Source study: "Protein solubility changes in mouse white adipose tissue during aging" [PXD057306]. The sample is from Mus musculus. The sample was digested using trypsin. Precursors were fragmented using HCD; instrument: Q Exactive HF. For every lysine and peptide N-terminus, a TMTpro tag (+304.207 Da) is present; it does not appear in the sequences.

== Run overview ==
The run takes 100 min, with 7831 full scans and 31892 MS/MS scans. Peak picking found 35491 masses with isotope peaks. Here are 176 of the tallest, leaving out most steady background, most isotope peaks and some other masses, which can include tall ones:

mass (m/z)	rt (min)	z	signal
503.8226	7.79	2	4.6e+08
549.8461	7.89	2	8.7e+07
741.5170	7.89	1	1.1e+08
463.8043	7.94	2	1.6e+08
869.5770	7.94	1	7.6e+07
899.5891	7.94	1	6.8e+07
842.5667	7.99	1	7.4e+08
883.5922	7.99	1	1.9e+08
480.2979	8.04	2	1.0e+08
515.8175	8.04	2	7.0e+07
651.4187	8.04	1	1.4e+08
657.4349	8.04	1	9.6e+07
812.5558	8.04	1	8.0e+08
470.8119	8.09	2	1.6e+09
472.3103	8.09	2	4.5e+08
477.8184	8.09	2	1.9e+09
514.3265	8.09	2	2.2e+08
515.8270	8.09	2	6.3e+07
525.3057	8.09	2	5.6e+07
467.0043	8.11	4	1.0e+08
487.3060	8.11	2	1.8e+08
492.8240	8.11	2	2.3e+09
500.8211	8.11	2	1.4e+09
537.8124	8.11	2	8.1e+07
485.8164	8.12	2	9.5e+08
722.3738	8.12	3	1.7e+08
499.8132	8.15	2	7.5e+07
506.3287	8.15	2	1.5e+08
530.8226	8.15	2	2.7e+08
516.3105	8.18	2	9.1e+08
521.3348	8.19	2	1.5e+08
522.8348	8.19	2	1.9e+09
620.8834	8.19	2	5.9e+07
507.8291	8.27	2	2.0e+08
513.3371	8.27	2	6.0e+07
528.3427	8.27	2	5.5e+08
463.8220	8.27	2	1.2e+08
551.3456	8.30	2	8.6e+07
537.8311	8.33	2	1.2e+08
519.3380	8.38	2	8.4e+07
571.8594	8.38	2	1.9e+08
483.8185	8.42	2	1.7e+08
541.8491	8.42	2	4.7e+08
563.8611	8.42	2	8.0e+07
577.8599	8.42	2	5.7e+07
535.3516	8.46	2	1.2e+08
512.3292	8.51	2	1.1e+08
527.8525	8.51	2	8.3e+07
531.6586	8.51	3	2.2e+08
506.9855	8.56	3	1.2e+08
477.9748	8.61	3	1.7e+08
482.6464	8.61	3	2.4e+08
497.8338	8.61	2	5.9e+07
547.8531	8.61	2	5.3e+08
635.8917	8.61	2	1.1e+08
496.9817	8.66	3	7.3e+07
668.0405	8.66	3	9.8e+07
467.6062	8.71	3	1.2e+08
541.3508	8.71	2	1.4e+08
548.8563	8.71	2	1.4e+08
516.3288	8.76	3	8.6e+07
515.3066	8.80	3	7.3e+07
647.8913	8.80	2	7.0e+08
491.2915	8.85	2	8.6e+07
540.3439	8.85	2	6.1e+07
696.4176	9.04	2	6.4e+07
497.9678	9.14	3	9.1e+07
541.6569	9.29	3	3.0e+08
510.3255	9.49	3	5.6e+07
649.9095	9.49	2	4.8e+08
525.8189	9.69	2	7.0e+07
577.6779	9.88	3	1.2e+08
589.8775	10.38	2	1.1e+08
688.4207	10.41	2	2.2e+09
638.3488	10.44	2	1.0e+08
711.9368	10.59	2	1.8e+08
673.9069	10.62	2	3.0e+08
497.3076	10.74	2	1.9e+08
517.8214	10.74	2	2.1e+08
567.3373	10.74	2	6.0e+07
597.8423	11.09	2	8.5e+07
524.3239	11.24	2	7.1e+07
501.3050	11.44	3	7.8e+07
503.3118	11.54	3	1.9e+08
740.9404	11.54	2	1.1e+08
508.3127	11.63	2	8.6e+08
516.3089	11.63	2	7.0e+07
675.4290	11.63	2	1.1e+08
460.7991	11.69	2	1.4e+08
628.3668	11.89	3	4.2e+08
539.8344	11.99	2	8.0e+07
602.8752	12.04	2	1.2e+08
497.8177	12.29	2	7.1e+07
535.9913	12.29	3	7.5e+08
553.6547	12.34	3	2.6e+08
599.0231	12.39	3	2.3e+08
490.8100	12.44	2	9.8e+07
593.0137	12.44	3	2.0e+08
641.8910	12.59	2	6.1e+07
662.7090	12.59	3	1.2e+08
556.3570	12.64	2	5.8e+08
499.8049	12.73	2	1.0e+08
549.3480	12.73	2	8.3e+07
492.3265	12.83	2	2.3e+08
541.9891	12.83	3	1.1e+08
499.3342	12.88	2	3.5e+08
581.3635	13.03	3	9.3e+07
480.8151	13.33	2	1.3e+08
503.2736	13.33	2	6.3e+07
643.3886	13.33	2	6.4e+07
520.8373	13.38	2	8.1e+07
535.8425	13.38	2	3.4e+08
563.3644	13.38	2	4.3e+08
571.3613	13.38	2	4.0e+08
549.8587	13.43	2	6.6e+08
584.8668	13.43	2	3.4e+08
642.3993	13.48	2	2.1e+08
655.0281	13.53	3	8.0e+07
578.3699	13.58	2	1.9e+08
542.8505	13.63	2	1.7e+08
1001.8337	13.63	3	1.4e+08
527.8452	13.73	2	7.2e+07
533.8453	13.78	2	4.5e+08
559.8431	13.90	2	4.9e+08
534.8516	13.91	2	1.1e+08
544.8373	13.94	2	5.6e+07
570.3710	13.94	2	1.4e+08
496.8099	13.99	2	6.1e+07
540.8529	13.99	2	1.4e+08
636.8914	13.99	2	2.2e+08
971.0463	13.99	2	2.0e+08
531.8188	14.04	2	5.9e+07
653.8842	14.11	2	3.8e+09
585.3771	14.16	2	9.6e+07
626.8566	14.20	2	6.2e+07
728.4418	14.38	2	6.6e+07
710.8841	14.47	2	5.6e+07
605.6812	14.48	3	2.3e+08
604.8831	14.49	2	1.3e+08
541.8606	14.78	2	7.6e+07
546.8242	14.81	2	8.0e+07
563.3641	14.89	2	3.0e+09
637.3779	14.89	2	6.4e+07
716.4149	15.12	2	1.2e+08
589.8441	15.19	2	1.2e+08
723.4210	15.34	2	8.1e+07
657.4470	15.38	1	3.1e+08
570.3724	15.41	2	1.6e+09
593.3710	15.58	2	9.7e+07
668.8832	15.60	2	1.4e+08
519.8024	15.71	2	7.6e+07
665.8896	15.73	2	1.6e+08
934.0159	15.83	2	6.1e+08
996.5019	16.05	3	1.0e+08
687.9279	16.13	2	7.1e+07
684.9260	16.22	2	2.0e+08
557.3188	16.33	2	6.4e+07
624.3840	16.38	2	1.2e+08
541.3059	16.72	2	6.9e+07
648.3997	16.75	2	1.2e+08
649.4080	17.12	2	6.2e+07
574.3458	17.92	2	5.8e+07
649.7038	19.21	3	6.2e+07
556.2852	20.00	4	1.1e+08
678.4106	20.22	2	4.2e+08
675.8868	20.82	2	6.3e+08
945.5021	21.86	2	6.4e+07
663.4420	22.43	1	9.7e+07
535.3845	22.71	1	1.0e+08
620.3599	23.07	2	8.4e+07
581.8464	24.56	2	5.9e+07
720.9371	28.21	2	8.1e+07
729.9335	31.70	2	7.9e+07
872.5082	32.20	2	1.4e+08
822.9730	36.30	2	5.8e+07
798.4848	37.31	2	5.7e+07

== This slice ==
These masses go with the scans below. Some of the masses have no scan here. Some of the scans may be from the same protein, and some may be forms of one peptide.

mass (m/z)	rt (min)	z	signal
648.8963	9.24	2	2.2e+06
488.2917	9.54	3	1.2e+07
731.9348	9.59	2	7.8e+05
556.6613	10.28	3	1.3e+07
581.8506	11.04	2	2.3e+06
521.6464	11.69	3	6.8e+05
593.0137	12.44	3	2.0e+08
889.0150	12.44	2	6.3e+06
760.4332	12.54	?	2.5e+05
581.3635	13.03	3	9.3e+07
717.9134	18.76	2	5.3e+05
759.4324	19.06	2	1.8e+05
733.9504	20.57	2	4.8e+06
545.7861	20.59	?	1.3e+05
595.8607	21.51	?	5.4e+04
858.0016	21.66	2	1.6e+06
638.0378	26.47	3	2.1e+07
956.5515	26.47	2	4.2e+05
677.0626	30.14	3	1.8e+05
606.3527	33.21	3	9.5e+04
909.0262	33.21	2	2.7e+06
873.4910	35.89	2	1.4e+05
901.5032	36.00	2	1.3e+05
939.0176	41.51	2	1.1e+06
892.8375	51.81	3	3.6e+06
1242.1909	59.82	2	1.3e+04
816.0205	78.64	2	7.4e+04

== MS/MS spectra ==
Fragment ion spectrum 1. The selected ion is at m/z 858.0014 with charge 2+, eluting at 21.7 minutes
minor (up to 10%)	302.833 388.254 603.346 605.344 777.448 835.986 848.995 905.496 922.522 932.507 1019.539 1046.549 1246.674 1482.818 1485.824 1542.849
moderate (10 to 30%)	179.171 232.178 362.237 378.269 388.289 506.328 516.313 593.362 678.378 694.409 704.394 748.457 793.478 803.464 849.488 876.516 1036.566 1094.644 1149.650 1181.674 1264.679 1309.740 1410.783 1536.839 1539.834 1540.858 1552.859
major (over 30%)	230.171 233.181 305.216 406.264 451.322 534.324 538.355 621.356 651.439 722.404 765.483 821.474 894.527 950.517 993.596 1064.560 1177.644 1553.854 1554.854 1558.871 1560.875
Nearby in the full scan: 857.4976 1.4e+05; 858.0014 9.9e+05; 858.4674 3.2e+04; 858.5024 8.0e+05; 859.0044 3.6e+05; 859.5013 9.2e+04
Fragment ions: 451.322 y1 +K, 538.355 y2 +S, 651.439 y3 +L, 765.483 y4 +N, 894.527 y5 +E, 993.596 y6 +V, 1094.644 y7 +T, 1181.674 y8 +S, 1309.740 y9 +Q, 406.264 b1 +T, 534.324 b2 +Q, 621.356 b3 +S, 722.404 b4 +T, 821.474 b5 +V, 950.517 b6 +E, 1064.560 b7 +N, 1177.644 b8 +L, 1264.679 b9 +S, 748.457 y4-NH3, 876.516 y5-H2O, 516.313 b2-H2O, 603.346 b3-H2O, 704.394 b4-H2O, 803.464 b5-H2O, 932.507 b6-H2O, 1046.549 b7-H2O, 1246.674 b9-H2O, 378.269 a1, 506.328 a2, 593.362 a3, 694.409 a4, 793.478 a5, 922.522 a6, 1036.566 a7, 1149.650 a8, 848.995 p-H2O++, 849.488 p-NH3++, 305.216 tag ion
Match: TQSTVENLSK
Conf.: very high

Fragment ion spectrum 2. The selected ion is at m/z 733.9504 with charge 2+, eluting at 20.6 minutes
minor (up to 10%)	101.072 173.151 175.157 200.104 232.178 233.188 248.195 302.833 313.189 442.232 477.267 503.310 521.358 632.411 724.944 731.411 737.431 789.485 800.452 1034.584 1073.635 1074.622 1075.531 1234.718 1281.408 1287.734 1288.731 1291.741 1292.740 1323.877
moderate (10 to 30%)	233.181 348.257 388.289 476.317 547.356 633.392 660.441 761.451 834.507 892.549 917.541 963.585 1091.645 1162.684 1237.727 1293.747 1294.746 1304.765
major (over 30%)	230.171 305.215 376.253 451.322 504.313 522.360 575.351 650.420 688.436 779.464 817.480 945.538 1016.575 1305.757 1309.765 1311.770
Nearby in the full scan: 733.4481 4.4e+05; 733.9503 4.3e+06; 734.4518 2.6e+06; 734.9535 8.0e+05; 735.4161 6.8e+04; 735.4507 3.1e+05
Fragment ions: 451.322 y1 +K, 522.360 y2 +A, 650.420 y3 +Q, 779.464 y4 +E, 892.549 y5 +L, 963.585 y6 +A, 1091.645 y7 +Q, 376.253 b1 +A, 504.313 b2 +Q, 575.351 b3 +A, 688.436 b4 +L, 817.480 b5 +E, 945.538 b6 +Q, 1016.575 b7 +A, 632.411 y3-H2O, 633.392 y3-NH3, 761.451 y4-H2O, 1073.635 y7-H2O, 1074.622 y7-NH3, 800.452 b5-NH3, 348.257 a1, 476.317 a2, 547.356 a3, 660.441 a4, 789.485 a5, 917.541 a6, 724.944 p-H2O++, 200.104 internal QA, 313.189 internal QAL, 442.232 internal QALE, 101.072 Imm-Q, 305.215 tag ion
Match: AQALEQAK
Conf.: very high

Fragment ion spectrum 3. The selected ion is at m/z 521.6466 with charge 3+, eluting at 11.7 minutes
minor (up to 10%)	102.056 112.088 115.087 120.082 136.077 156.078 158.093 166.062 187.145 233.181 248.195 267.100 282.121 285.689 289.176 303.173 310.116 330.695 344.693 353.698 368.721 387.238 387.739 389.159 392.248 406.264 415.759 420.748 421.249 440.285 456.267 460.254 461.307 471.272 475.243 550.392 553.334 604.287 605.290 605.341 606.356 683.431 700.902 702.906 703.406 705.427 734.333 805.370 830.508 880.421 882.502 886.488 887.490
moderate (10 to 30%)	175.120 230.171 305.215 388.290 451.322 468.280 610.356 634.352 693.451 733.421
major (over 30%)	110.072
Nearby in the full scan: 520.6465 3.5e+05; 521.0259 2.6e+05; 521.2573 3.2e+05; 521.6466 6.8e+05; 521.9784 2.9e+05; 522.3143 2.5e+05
Fragment ions: 693.451 y3 +KEL, 830.508 y4 +H, 415.759 y4++, 392.248 b1 +S, 634.352 b3 +QN, 733.421 b4 +V, 606.356 a3, 705.427 a4, 102.056 Imm-E, 110.072 Imm-H, 305.215 tag ion
Match: SQNVHKEL
Conf.: high

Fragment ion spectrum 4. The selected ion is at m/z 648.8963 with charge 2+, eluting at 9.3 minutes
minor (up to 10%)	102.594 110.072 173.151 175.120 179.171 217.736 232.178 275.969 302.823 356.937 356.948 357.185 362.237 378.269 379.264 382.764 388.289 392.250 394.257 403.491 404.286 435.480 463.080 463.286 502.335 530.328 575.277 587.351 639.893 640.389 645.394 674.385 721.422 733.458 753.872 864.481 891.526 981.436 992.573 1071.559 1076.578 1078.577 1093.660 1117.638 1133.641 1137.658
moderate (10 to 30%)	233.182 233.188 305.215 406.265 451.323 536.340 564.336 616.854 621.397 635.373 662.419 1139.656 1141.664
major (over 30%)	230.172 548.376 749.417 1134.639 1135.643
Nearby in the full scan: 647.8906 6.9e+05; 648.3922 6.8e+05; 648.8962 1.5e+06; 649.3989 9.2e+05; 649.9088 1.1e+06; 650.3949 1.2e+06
Fragment ions: 451.323 y1 +K, 548.376 y2 +P, 662.419 y3 +N, 733.458 y4 +A, 891.526 y6 +GT, 406.265 b1 +T, 463.286 b2 +G, 564.336 b3 +T, 635.373 b4 +A, 749.417 b5 +N, 645.394 y3-NH3, 378.269 a1, 536.340 a3, 721.422 a5, 639.893 p-H2O++, 640.389 p-NH3++, 305.215 tag ion
Match: TGTANPK
Conf.: very high

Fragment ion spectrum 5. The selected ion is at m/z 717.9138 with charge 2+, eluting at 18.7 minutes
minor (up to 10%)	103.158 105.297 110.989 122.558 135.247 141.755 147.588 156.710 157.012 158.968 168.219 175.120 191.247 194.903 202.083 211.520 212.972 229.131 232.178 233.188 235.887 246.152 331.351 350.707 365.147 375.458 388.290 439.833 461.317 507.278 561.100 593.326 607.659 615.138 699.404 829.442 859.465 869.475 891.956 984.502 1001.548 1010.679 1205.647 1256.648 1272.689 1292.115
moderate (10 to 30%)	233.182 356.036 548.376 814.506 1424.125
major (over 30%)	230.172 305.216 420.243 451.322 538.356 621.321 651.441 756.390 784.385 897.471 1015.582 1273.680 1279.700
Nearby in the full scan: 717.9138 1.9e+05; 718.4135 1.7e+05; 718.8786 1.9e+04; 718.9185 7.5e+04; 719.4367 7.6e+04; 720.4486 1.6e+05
Fragment ions: 451.322 y1 +K, 538.356 y2 +S, 651.441 y3 +I, 814.506 y4 +Y, 1015.582 y6 +SN, 420.243 b1 +D, 507.278 b2 +S, 621.321 b3 +N, 784.385 b4 +Y, 897.471 b5 +I, 984.502 b6 +S, 593.326 a3, 756.390 a4, 869.475 a5, 202.083 internal SN, 365.147 internal SNY, 305.216 tag ion
Match: DSNYISK
Conf.: very high

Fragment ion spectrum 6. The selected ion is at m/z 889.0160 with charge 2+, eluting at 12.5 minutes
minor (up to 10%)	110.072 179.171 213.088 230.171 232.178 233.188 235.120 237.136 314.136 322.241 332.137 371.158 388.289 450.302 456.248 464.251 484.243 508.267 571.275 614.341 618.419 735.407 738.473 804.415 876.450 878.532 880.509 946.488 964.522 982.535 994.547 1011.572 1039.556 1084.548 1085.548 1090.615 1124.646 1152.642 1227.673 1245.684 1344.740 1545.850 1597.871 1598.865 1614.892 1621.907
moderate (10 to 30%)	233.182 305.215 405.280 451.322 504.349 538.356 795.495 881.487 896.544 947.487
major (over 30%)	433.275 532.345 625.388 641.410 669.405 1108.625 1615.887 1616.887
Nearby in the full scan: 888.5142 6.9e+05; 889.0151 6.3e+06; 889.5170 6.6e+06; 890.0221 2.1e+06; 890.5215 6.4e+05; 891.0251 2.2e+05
Fragment ions: 451.322 y1 +K, 538.356 y2 +S, 625.388 y3 +S, 738.473 y4 +I, 795.495 y5 +G, 896.544 y6 +T, 1011.572 y7 +D, 1108.625 y8 +P, 1245.684 y9 +H, 433.275 b1 +Q, 532.345 b2 +V, 669.405 b3 +H, 881.487 b5 +PD, 982.535 b6 +T, 1039.556 b7 +G, 1152.642 b8 +I, 878.532 y6-H2O, 994.547 y7-NH3, 1090.615 y8-H2O, 1227.673 y9-H2O, 614.341 y9-H2O++, 964.522 b6-H2O, 405.280 a1, 504.349 a2, 641.410 a3, 1124.646 a8, 880.509 p-NH3++, 213.088 internal PD, 235.120 internal HP, 237.136 internal VH, 314.136 internal PDT, 371.158 internal PDTG, 484.243 internal PDTGI, 571.275 internal PDTGIS, 110.072 Imm-H, 305.215 tag ion
Match: QVHPDTGISSK
Conf.: very high

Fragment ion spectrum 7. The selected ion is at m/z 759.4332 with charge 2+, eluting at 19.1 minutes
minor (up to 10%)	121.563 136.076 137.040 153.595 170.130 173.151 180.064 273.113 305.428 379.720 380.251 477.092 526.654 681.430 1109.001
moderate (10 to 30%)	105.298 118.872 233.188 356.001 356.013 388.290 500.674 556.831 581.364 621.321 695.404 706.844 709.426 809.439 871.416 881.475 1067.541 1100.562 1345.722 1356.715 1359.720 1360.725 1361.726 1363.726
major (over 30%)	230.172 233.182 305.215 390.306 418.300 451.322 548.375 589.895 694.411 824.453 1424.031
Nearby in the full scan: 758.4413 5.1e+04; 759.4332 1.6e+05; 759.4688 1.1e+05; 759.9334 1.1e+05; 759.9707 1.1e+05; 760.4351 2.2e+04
Fragment ions: 451.322 y1 +K, 694.411 y4 +GGE, 809.439 y5 +D, 1100.562 y7 +YQ, 418.300 b1 +L, 581.364 b2 +Y, 709.426 b3 +Q, 824.453 b4 +D, 881.475 b5 +G, 1067.541 b7 +GE, 390.306 a1, 681.430 a3, 136.076 Imm-Y, 305.215 tag ion
Match: LYQDGGEK
Conf.: very high

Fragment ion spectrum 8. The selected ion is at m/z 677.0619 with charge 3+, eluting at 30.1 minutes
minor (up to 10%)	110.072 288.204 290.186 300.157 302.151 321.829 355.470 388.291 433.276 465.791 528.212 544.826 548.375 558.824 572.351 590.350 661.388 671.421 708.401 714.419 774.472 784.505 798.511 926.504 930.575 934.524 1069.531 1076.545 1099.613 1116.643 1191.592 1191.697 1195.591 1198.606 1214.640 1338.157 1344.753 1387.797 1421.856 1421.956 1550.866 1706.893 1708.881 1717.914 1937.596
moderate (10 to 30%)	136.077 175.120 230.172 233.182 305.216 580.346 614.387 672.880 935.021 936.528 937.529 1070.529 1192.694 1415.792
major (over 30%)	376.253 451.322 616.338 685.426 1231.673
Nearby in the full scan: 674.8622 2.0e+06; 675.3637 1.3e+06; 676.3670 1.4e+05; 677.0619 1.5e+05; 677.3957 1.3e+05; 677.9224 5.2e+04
Fragment ions: 451.322 y1 +K, 614.387 y2 +Y, 685.426 y3 +A, 798.511 y4 +I, 1099.613 y7 +GED, 930.575 b5, 465.791 b5++, 1116.643 b7 +GE, 558.824 b7++, 1231.673 b8 +D, 616.338 b8++, 1344.753 b9 +I, 672.880 b9++, 1415.792 b10 +A, 708.401 b10++, 572.351 b2-NH3, 671.421 b3-NH3, 784.505 b4-NH3, 1214.640 b8-NH3, 1387.797 a10, 300.157 internal LEG, 136.077 Imm-Y, 305.216 tag ion
Match: RQVLEGEDIAYK
Conf.: very high

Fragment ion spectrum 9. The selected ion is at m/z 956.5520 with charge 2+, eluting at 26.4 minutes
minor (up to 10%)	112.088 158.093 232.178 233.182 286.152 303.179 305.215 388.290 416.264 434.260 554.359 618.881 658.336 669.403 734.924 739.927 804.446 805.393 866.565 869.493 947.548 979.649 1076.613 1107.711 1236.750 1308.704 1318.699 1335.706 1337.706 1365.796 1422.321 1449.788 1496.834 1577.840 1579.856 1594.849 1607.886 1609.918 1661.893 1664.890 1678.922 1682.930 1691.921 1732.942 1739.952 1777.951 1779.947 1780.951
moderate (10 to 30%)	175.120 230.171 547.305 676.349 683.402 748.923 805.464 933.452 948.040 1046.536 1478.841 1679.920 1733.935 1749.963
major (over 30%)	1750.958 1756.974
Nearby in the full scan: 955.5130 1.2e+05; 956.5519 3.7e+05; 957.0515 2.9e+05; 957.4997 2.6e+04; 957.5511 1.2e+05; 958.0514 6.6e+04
Fragment ions: 175.120 y1 +R, 303.179 y2 +Q, 416.264 y3 +L, 547.305 y4 +M, 676.349 y5 +E, 805.393 y6 +E, 933.452 y7 +Q, 1046.536 y8 +L, 1478.841 y9 +K, 739.927 y9++, 434.260 b1 +E, 866.565 b2 +K, 979.649 b3 +L, 1107.711 b4 +Q, 1236.750 b5 +E, 618.881 b5++, 1365.796 b6 +E, 683.402 b6++, 1496.834 b7 +M, 748.923 b7++, 1609.918 b8 +L, 805.464 b8++, 869.493 b9++ +Q, 158.093 y1-NH3, 286.152 y2-NH3, 658.336 y5-H2O, 947.548 p-H2O++, 948.040 p-NH3++, 112.088 Imm-R-NH3, 305.215 tag ion
Match: EKLQEEMLQR
Conf.: very high

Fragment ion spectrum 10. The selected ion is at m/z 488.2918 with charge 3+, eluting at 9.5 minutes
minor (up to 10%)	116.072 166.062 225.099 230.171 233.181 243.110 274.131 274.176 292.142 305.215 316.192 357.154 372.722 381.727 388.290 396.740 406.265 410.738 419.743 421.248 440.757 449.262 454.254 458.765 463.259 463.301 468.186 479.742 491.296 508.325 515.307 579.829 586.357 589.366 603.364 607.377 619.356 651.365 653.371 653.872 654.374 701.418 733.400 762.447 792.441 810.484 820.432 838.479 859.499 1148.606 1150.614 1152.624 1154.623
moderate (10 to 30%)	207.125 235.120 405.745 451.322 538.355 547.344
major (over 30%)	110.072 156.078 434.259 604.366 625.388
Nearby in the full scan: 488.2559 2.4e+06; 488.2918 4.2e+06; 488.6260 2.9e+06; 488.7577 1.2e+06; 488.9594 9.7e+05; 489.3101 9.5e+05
Fragment ions: 451.322 y1 +K, 538.355 y2 +S, 625.388 y3 +S, 762.447 y4 +H, 381.727 y4++, 859.499 y5 +P, 458.765 y6++ +G, 515.307 y7++ +L, 434.259 b1 +E, 547.344 b2 +L, 604.366 b3 +G, 701.418 b4 +P, 838.479 b5 +H, 419.743 b5++, 463.259 b6++ +S, 607.377 y3-H2O, 372.722 y4-H2O++, 421.248 y5-H2O++, 586.357 b3-H2O, 410.738 b5-H2O++, 454.254 b6-H2O++, 406.265 a1, 810.484 a5, 207.125 internal PH-CO, 225.099 internal HS, 235.120 internal PH, 292.142 internal GPH, 110.072 Imm-H, 305.215 tag ion
Match: ELGPHSSK
Conf.: very high

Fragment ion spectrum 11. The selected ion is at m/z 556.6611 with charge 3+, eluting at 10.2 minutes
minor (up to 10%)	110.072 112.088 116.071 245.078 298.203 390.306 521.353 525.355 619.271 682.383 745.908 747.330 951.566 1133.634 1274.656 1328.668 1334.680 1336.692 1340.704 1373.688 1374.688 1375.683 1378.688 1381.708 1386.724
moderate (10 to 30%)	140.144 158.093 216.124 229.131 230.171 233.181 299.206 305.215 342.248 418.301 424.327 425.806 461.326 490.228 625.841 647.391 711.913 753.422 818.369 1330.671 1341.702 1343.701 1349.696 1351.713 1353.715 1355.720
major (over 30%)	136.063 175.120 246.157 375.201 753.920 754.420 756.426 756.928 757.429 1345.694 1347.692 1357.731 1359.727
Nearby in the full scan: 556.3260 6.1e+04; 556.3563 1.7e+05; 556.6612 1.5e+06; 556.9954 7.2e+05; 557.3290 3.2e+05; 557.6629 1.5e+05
Fragment ions: 175.120 y1 +R, 246.157 y2 +A, 375.201 y3 +E, 490.228 y4 +D, 619.271 y5 +E, 747.330 y6 +Q, 818.369 y7 +A, 625.841 y8++ +K, 418.301 b1 +I, 425.806 b2++ +K, 461.326 b3++ +A, 525.355 b4++ +Q, 647.391 b6++ +ED, 711.913 b7++ +E, 158.093 y1-NH3, 229.131 y2-NH3, 390.306 a1, 112.088 Imm-R-NH3, 305.215 tag ion
Match: IKAQEDEAR
Conf.: very high

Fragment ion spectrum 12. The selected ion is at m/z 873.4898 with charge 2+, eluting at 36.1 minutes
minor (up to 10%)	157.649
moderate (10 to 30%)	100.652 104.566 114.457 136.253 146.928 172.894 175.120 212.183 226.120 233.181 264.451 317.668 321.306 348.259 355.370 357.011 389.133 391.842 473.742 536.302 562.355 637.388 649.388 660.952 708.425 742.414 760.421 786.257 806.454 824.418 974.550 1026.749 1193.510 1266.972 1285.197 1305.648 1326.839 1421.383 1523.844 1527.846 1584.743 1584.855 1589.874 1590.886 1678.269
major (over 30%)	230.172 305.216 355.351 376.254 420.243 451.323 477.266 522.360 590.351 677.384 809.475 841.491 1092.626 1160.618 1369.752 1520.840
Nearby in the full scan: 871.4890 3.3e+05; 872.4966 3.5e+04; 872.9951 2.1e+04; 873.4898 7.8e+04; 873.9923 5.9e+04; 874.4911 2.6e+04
Fragment ions: 451.323 y1 +K, 522.360 y2 +A, 637.388 y3 +D, 708.425 y4 +A, 809.475 y5 +T, 420.243 b1 +D, 477.266 b2 +G, 590.351 b3 +I, 677.384 b4 +S, 824.418 b5 +M(+15.99), 1092.626 y8-CH4SO, 760.421 b5-CH4SO, 974.550 b7-CH4SO, 1160.618 b9-CH4SO, 562.355 a3, 649.388 a4, 841.491 p-CH4SO++, 305.216 tag ion
Match: DGISM(+15.99)LTADAK
Conf.: very high

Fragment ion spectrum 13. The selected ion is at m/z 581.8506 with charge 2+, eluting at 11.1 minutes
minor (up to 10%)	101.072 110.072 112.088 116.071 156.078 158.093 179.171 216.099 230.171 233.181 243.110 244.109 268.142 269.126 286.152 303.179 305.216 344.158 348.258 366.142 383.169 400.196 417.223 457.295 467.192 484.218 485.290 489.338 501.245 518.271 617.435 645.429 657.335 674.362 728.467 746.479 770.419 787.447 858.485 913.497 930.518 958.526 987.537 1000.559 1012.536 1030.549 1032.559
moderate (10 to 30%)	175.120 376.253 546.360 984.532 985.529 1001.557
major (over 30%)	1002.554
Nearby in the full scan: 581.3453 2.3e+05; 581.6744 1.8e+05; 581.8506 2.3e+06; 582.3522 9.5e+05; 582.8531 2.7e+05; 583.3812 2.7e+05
Fragment ions: 175.120 y1 +R, 303.179 y2 +Q, 417.223 y3 +N, 518.271 y4 +T, 674.362 y6 +GV, 787.447 y7 +I, 376.253 b1 +A, 489.338 b2 +I, 546.360 b3 +G, 645.429 b4 +V, 746.479 b5 +T, 158.093 y1-NH3, 286.152 y2-NH3, 400.196 y3-NH3, 501.245 y4-NH3, 657.335 y6-NH3, 770.419 y7-NH3, 728.467 b5-H2O, 348.258 a1, 617.435 a4, 344.158 internal TNQ, 101.072 Imm-Q, 112.088 Imm-R-NH3, 305.216 tag ion
Match: AIGVTNQR
Conf.: very high

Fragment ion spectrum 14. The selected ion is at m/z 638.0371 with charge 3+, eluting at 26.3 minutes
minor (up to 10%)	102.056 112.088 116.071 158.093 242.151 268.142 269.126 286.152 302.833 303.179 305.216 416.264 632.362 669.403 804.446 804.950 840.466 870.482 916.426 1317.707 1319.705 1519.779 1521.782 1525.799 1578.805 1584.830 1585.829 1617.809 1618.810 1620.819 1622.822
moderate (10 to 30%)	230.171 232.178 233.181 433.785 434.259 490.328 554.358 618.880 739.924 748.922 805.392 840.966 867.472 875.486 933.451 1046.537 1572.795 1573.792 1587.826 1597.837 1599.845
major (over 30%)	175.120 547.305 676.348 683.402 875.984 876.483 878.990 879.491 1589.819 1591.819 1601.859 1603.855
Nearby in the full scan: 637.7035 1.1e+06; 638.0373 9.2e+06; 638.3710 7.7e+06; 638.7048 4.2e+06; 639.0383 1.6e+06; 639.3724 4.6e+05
Same neutral mass as scan 9, in a different charge state and at about the same time. The peaks in common include that scan's y2, y3, y4, y5, y6, y7, y8 and y9++.
Fragment ions: 175.120 y1 +R, 303.179 y2 +Q, 416.264 y3 +L, 547.305 y4 +M, 676.348 y5 +E, 805.392 y6 +E, 933.451 y7 +Q, 1046.537 y8 +L, 739.924 y9++ +K, 434.259 b1 +E, 433.785 b2++ +K, 490.328 b3++ +L, 554.358 b4++ +Q, 618.880 b5++ +E, 683.402 b6++ +E, 748.922 b7++ +M, 158.093 y1-NH3, 286.152 y2-NH3, 916.426 y7-NH3, 632.362 p-NH3+++, 102.056 Imm-E, 112.088 Imm-R-NH3, 305.216 tag ion
Match: EKLQEEMLQR
Conf.: very high

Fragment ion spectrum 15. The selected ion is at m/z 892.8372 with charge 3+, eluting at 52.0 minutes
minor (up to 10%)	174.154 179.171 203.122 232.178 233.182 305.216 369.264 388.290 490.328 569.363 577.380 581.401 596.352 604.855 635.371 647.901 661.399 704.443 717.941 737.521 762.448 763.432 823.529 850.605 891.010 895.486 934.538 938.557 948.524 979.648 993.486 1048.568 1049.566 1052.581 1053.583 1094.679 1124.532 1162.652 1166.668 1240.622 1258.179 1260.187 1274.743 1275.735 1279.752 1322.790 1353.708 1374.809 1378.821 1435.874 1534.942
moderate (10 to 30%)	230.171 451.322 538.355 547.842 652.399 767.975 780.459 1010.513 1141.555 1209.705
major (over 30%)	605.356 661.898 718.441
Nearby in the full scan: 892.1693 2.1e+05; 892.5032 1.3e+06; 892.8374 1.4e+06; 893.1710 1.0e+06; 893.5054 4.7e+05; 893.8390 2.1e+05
Fragment ions: 451.322 y1 +K, 538.355 y2 +S, 652.399 y3 +N, 780.459 y4 +Q, 895.486 y5 +D, 1010.513 y6 +D, 1141.555 y7 +M, 1240.622 y8 +V, 1353.708 y9 +L, 737.521 b1 +K, 369.264 b1++, 850.605 b2 +L, 979.648 b3 +E, 490.328 b3++, 1094.679 b4 +D, 547.842 b4++, 1209.705 b5 +D, 605.356 b5++, 1322.790 b6 +I, 661.898 b6++, 1435.874 b7 +L, 718.441 b7++, 1534.942 b8 +V, 767.975 b8++, 891.010 b10++ +MD, 948.524 b11++ +D, 635.371 y3-NH3, 762.448 y4-H2O, 763.432 y4-NH3, 993.486 y6-NH3, 1124.532 y7-NH3, 596.352 b5-H2O++, 305.216 tag ion
Match: KLEDDILVMDDQNSK via the M+1 peak
Conf.: high

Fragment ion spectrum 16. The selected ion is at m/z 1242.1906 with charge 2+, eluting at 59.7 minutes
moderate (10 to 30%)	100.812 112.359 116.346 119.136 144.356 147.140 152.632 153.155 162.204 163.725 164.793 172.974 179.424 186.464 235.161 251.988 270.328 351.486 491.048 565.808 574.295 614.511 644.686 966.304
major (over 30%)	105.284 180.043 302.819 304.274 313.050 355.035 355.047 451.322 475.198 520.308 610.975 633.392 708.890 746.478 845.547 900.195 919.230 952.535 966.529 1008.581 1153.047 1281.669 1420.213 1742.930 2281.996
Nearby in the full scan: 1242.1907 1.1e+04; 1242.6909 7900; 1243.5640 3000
Fragment ions: 451.322 y1 +K, 1008.581 y6, 1281.669 y9 +GSE, 520.308 b2 +SQ, 633.392 b3 +L, 746.478 b4 +I, 845.547 b5 +V
Match: SQLIVVEEGSEPSELMK
Conf.: high

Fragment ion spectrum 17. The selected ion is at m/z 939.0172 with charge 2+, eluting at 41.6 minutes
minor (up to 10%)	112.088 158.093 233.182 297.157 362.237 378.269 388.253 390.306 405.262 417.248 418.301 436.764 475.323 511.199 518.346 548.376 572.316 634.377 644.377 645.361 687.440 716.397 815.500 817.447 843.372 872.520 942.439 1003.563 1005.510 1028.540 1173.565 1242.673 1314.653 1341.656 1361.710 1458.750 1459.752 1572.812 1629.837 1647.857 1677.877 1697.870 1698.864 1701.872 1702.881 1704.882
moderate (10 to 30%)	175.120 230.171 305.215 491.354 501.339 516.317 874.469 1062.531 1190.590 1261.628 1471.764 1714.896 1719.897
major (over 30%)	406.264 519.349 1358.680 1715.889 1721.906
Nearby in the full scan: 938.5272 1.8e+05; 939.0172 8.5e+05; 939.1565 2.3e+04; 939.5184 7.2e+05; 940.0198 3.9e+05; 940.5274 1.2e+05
Fragment ions: 175.120 y1 +R, 417.248 y3 +LE, 516.317 y4 +V, 645.361 y5 +E, 716.397 y6 +A, 817.447 y7 +T, 874.469 y8 +G, 1005.510 y9 +M, 1062.531 y10 +G, 1190.590 y11 +Q, 1261.628 y12 +A, 1358.680 y13 +P, 1471.764 y14 +L, 406.264 b1 +T, 519.349 b2 +L, 687.440 b4 +PA, 815.500 b5 +Q, 872.520 b6 +G, 1003.563 b7 +M, 1361.710 b11, 158.093 y1-NH3, 1173.565 y11-NH3, 1341.656 y13-NH3, 501.339 b2-H2O, 378.269 a1, 491.354 a2, 297.157 internal PAQ, 112.088 Imm-R-NH3, 305.215 tag ion
Match: TLPAQGMGTAEVLER
Conf.: very high

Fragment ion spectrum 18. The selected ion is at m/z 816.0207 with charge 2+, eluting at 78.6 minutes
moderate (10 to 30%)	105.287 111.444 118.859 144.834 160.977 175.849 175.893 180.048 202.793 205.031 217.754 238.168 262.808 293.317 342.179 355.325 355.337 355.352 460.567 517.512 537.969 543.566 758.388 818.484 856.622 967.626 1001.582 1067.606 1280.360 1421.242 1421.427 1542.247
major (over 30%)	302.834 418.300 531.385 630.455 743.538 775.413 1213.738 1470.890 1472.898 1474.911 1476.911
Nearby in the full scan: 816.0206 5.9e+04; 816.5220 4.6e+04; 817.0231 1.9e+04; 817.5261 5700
Fragment ions: 775.413 y7, 1001.582 y9 +LL, 1213.738 y11 +LV, 418.300 b1 +L, 531.385 b2 +L, 630.455 b3 +V, 743.538 b4 +L, 856.622 b5 +L, 342.179 y3-NH3, 758.388 y7-NH3
Match: LLVLLPVGYPSR
Conf.: high

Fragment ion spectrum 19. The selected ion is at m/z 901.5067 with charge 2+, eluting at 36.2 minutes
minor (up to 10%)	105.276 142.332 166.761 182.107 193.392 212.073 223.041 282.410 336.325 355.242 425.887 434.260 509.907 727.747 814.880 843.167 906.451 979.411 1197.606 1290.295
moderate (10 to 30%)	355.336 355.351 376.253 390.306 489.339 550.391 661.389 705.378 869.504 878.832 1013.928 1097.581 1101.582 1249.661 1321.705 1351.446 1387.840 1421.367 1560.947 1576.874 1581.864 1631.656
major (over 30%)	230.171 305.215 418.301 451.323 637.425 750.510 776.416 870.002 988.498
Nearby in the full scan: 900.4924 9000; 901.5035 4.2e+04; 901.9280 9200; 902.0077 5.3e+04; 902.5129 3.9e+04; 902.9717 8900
Fragment ions: 451.323 y1 +K, 550.391 y2 +V, 637.425 y3 +S, 750.510 y4 +I, 418.301 b1 +L, 489.339 b2 +A, 661.389 b4 +GD, 776.416 b5 +D, 1249.661 y9-CH4SO, 988.498 b7-CH4SO, 1101.582 b8-CH4SO, 390.306 a1, 869.504 p-CH4SO++, 305.215 tag ion
Match: LAGDDM(+15.99)EISVK
Conf.: very high

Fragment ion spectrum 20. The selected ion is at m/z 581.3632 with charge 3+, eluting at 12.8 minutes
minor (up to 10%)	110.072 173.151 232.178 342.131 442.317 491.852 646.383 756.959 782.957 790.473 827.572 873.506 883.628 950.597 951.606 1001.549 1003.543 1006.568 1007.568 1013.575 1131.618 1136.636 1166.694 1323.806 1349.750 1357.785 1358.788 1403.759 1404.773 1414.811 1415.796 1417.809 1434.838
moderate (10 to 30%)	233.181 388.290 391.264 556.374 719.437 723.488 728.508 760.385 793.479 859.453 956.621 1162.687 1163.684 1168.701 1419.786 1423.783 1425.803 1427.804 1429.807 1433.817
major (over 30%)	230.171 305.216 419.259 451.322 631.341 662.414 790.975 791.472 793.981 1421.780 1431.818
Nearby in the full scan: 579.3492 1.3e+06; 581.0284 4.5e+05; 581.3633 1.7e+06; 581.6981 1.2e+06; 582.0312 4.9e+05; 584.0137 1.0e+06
Fragment ions: 451.322 y1 +K, 883.628 y2 +K, 442.317 y2++, 491.852 y3++ +V, 556.374 y4++ +E, 662.414 y6++ +PD, 419.259 b1 +N, 631.341 b3 +PD, 760.385 b4 +E, 859.453 b5 +V, 646.383 b6++ +K, 391.264 a1, 342.131 internal PDE, 873.506 internal PDEVK, 305.216 tag ion
Match: NPDEVKK
Conf.: very high

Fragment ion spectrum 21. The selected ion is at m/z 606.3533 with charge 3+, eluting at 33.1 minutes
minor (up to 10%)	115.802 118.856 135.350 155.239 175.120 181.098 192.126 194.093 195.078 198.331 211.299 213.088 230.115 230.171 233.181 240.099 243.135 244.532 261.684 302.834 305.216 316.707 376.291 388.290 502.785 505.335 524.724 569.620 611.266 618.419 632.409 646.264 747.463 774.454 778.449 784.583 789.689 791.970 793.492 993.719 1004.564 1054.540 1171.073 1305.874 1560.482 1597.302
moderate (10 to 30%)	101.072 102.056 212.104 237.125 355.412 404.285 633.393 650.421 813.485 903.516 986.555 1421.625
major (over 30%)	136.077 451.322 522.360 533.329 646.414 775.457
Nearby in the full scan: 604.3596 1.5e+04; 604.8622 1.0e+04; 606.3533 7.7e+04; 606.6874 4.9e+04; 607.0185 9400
Fragment ions: 451.322 y1 +K, 522.360 y2 +A, 261.684 y2++, 650.421 y3 +Q, 813.485 y4 +Y, 404.285 b1 +V, 533.329 b2 +E, 646.414 b3 +L, 775.457 b4 +E, 903.516 b5 +Q, 1004.564 b6 +T, 632.409 y3-H2O, 633.393 y3-NH3, 986.555 b6-H2O, 376.291 a1, 505.335 a2, 618.419 a3, 747.463 a4, 212.104 internal QT-H2O, 230.115 internal QT, 243.135 internal EL, 101.072 Imm-Q, 102.056 Imm-E, 136.077 Imm-Y, 305.216 tag ion
Match: VELEQTYQAK
Conf.: very high

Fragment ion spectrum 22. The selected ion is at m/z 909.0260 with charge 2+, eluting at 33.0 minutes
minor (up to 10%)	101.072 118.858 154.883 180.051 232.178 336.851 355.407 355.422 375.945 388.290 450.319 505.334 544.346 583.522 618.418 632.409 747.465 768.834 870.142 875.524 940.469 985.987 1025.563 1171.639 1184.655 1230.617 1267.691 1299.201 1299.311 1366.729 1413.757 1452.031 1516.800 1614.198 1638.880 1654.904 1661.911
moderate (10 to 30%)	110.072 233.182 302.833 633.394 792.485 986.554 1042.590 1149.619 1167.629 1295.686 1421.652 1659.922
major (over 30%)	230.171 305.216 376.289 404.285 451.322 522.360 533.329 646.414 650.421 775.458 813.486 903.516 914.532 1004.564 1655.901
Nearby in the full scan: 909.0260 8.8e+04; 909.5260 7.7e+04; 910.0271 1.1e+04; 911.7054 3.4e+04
Same neutral mass as scan 21, in a different charge state and at about the same time. Shared peaks include scan 21's b3, b4, b5, b6, y1, y2, y3 and y4.
Fragment ions: 451.322 y1 +K, 522.360 y2 +A, 650.421 y3 +Q, 813.486 y4 +Y, 914.532 y5 +T, 1042.590 y6 +Q, 1171.639 y7 +E, 1413.757 y9 +EL, 404.285 b1 +V, 533.329 b2 +E, 646.414 b3 +L, 775.458 b4 +E, 903.516 b5 +Q, 1004.564 b6 +T, 1167.629 b7 +Y, 1295.686 b8 +Q, 1366.729 b9 +A, 632.409 y3-H2O, 633.394 y3-NH3, 1025.563 y6-NH3, 1267.691 y8-NH3, 986.554 b6-H2O, 1149.619 b7-H2O, 376.289 a1, 505.334 a2, 618.418 a3, 747.465 a4, 875.524 a5, 101.072 Imm-Q, 305.216 tag ion
Match: VELEQTYQAK
Conf.: very high

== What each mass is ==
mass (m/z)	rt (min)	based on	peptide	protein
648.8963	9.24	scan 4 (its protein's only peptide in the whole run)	TGTANPK	Dpp8 (rests on one peptide)
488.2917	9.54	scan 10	ELGPHSSK	Capn1
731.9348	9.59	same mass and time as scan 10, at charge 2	ELGPHSSK	Capn1
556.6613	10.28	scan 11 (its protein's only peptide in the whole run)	IKAQEDEAR	Nherf2 (rests on one peptide)
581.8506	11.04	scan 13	AIGVTNQR	a variant or close relative of Gk
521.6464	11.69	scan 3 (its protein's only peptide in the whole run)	SQNVHKEL	Ces2g (rests on one peptide)
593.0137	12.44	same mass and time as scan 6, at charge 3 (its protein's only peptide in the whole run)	QVHPDTGISSK	H2bc4 (or a close relative) (rests on one peptide)
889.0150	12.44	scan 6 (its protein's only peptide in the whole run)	QVHPDTGISSK	H2bc4 (or a close relative) (rests on one peptide)
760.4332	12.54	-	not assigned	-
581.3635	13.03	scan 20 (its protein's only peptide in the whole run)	NPDEVKK	Pvalb (rests on one peptide)
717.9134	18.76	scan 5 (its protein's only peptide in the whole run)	DSNYISK	Pdgfrb (rests on one peptide)
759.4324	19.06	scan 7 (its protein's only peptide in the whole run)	LYQDGGEK	Oxld1 (rests on one peptide)
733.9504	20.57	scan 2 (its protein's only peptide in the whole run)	AQALEQAK	Smoc1 (rests on one peptide)
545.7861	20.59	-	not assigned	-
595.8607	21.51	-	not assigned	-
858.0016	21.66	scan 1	TQSTVENLSK	Gk
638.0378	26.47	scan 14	EKLQEEMLQR	Vim
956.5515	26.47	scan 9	EKLQEEMLQR	Vim
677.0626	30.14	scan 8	RQVLEGEDIAYK	Lmnb2
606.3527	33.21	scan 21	VELEQTYQAK	Lmnb2
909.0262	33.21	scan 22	VELEQTYQAK	Lmnb2
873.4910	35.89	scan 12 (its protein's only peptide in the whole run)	DGISM(+15.99)LTADAK	F11r (rests on one peptide)
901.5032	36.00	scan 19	LAGDDM(+15.99)EISVK	Capn1
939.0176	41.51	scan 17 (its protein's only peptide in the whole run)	TLPAQGMGTAEVLER	Sgpl1 (rests on one peptide)
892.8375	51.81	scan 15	KLEDDILVMDDQNSK via the M+1 peak	Myh11
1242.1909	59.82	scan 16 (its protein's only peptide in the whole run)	SQLIVVEEGSEPSELMK	Scin (rests on one peptide)
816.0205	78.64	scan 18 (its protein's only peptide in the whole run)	LLVLLPVGYPSR	Iyd (rests on one peptide)

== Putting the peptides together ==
- Scans 1 and 13: 2 peptides of Glycerol kinase (Gk, Q64516) or of its close relatives.
- Scans 8, 21 and 22: 2 peptides of Lamin-B2 (Lmnb2, P21619). These scans cover residues 254-263 and 481-492 of its 596 residues.
- Scans 10 and 19: 2 peptides of Calpain-1 catalytic subunit (Capn1, O35350). These scans cover residues 72-79 and 553-563 of its 713 residues.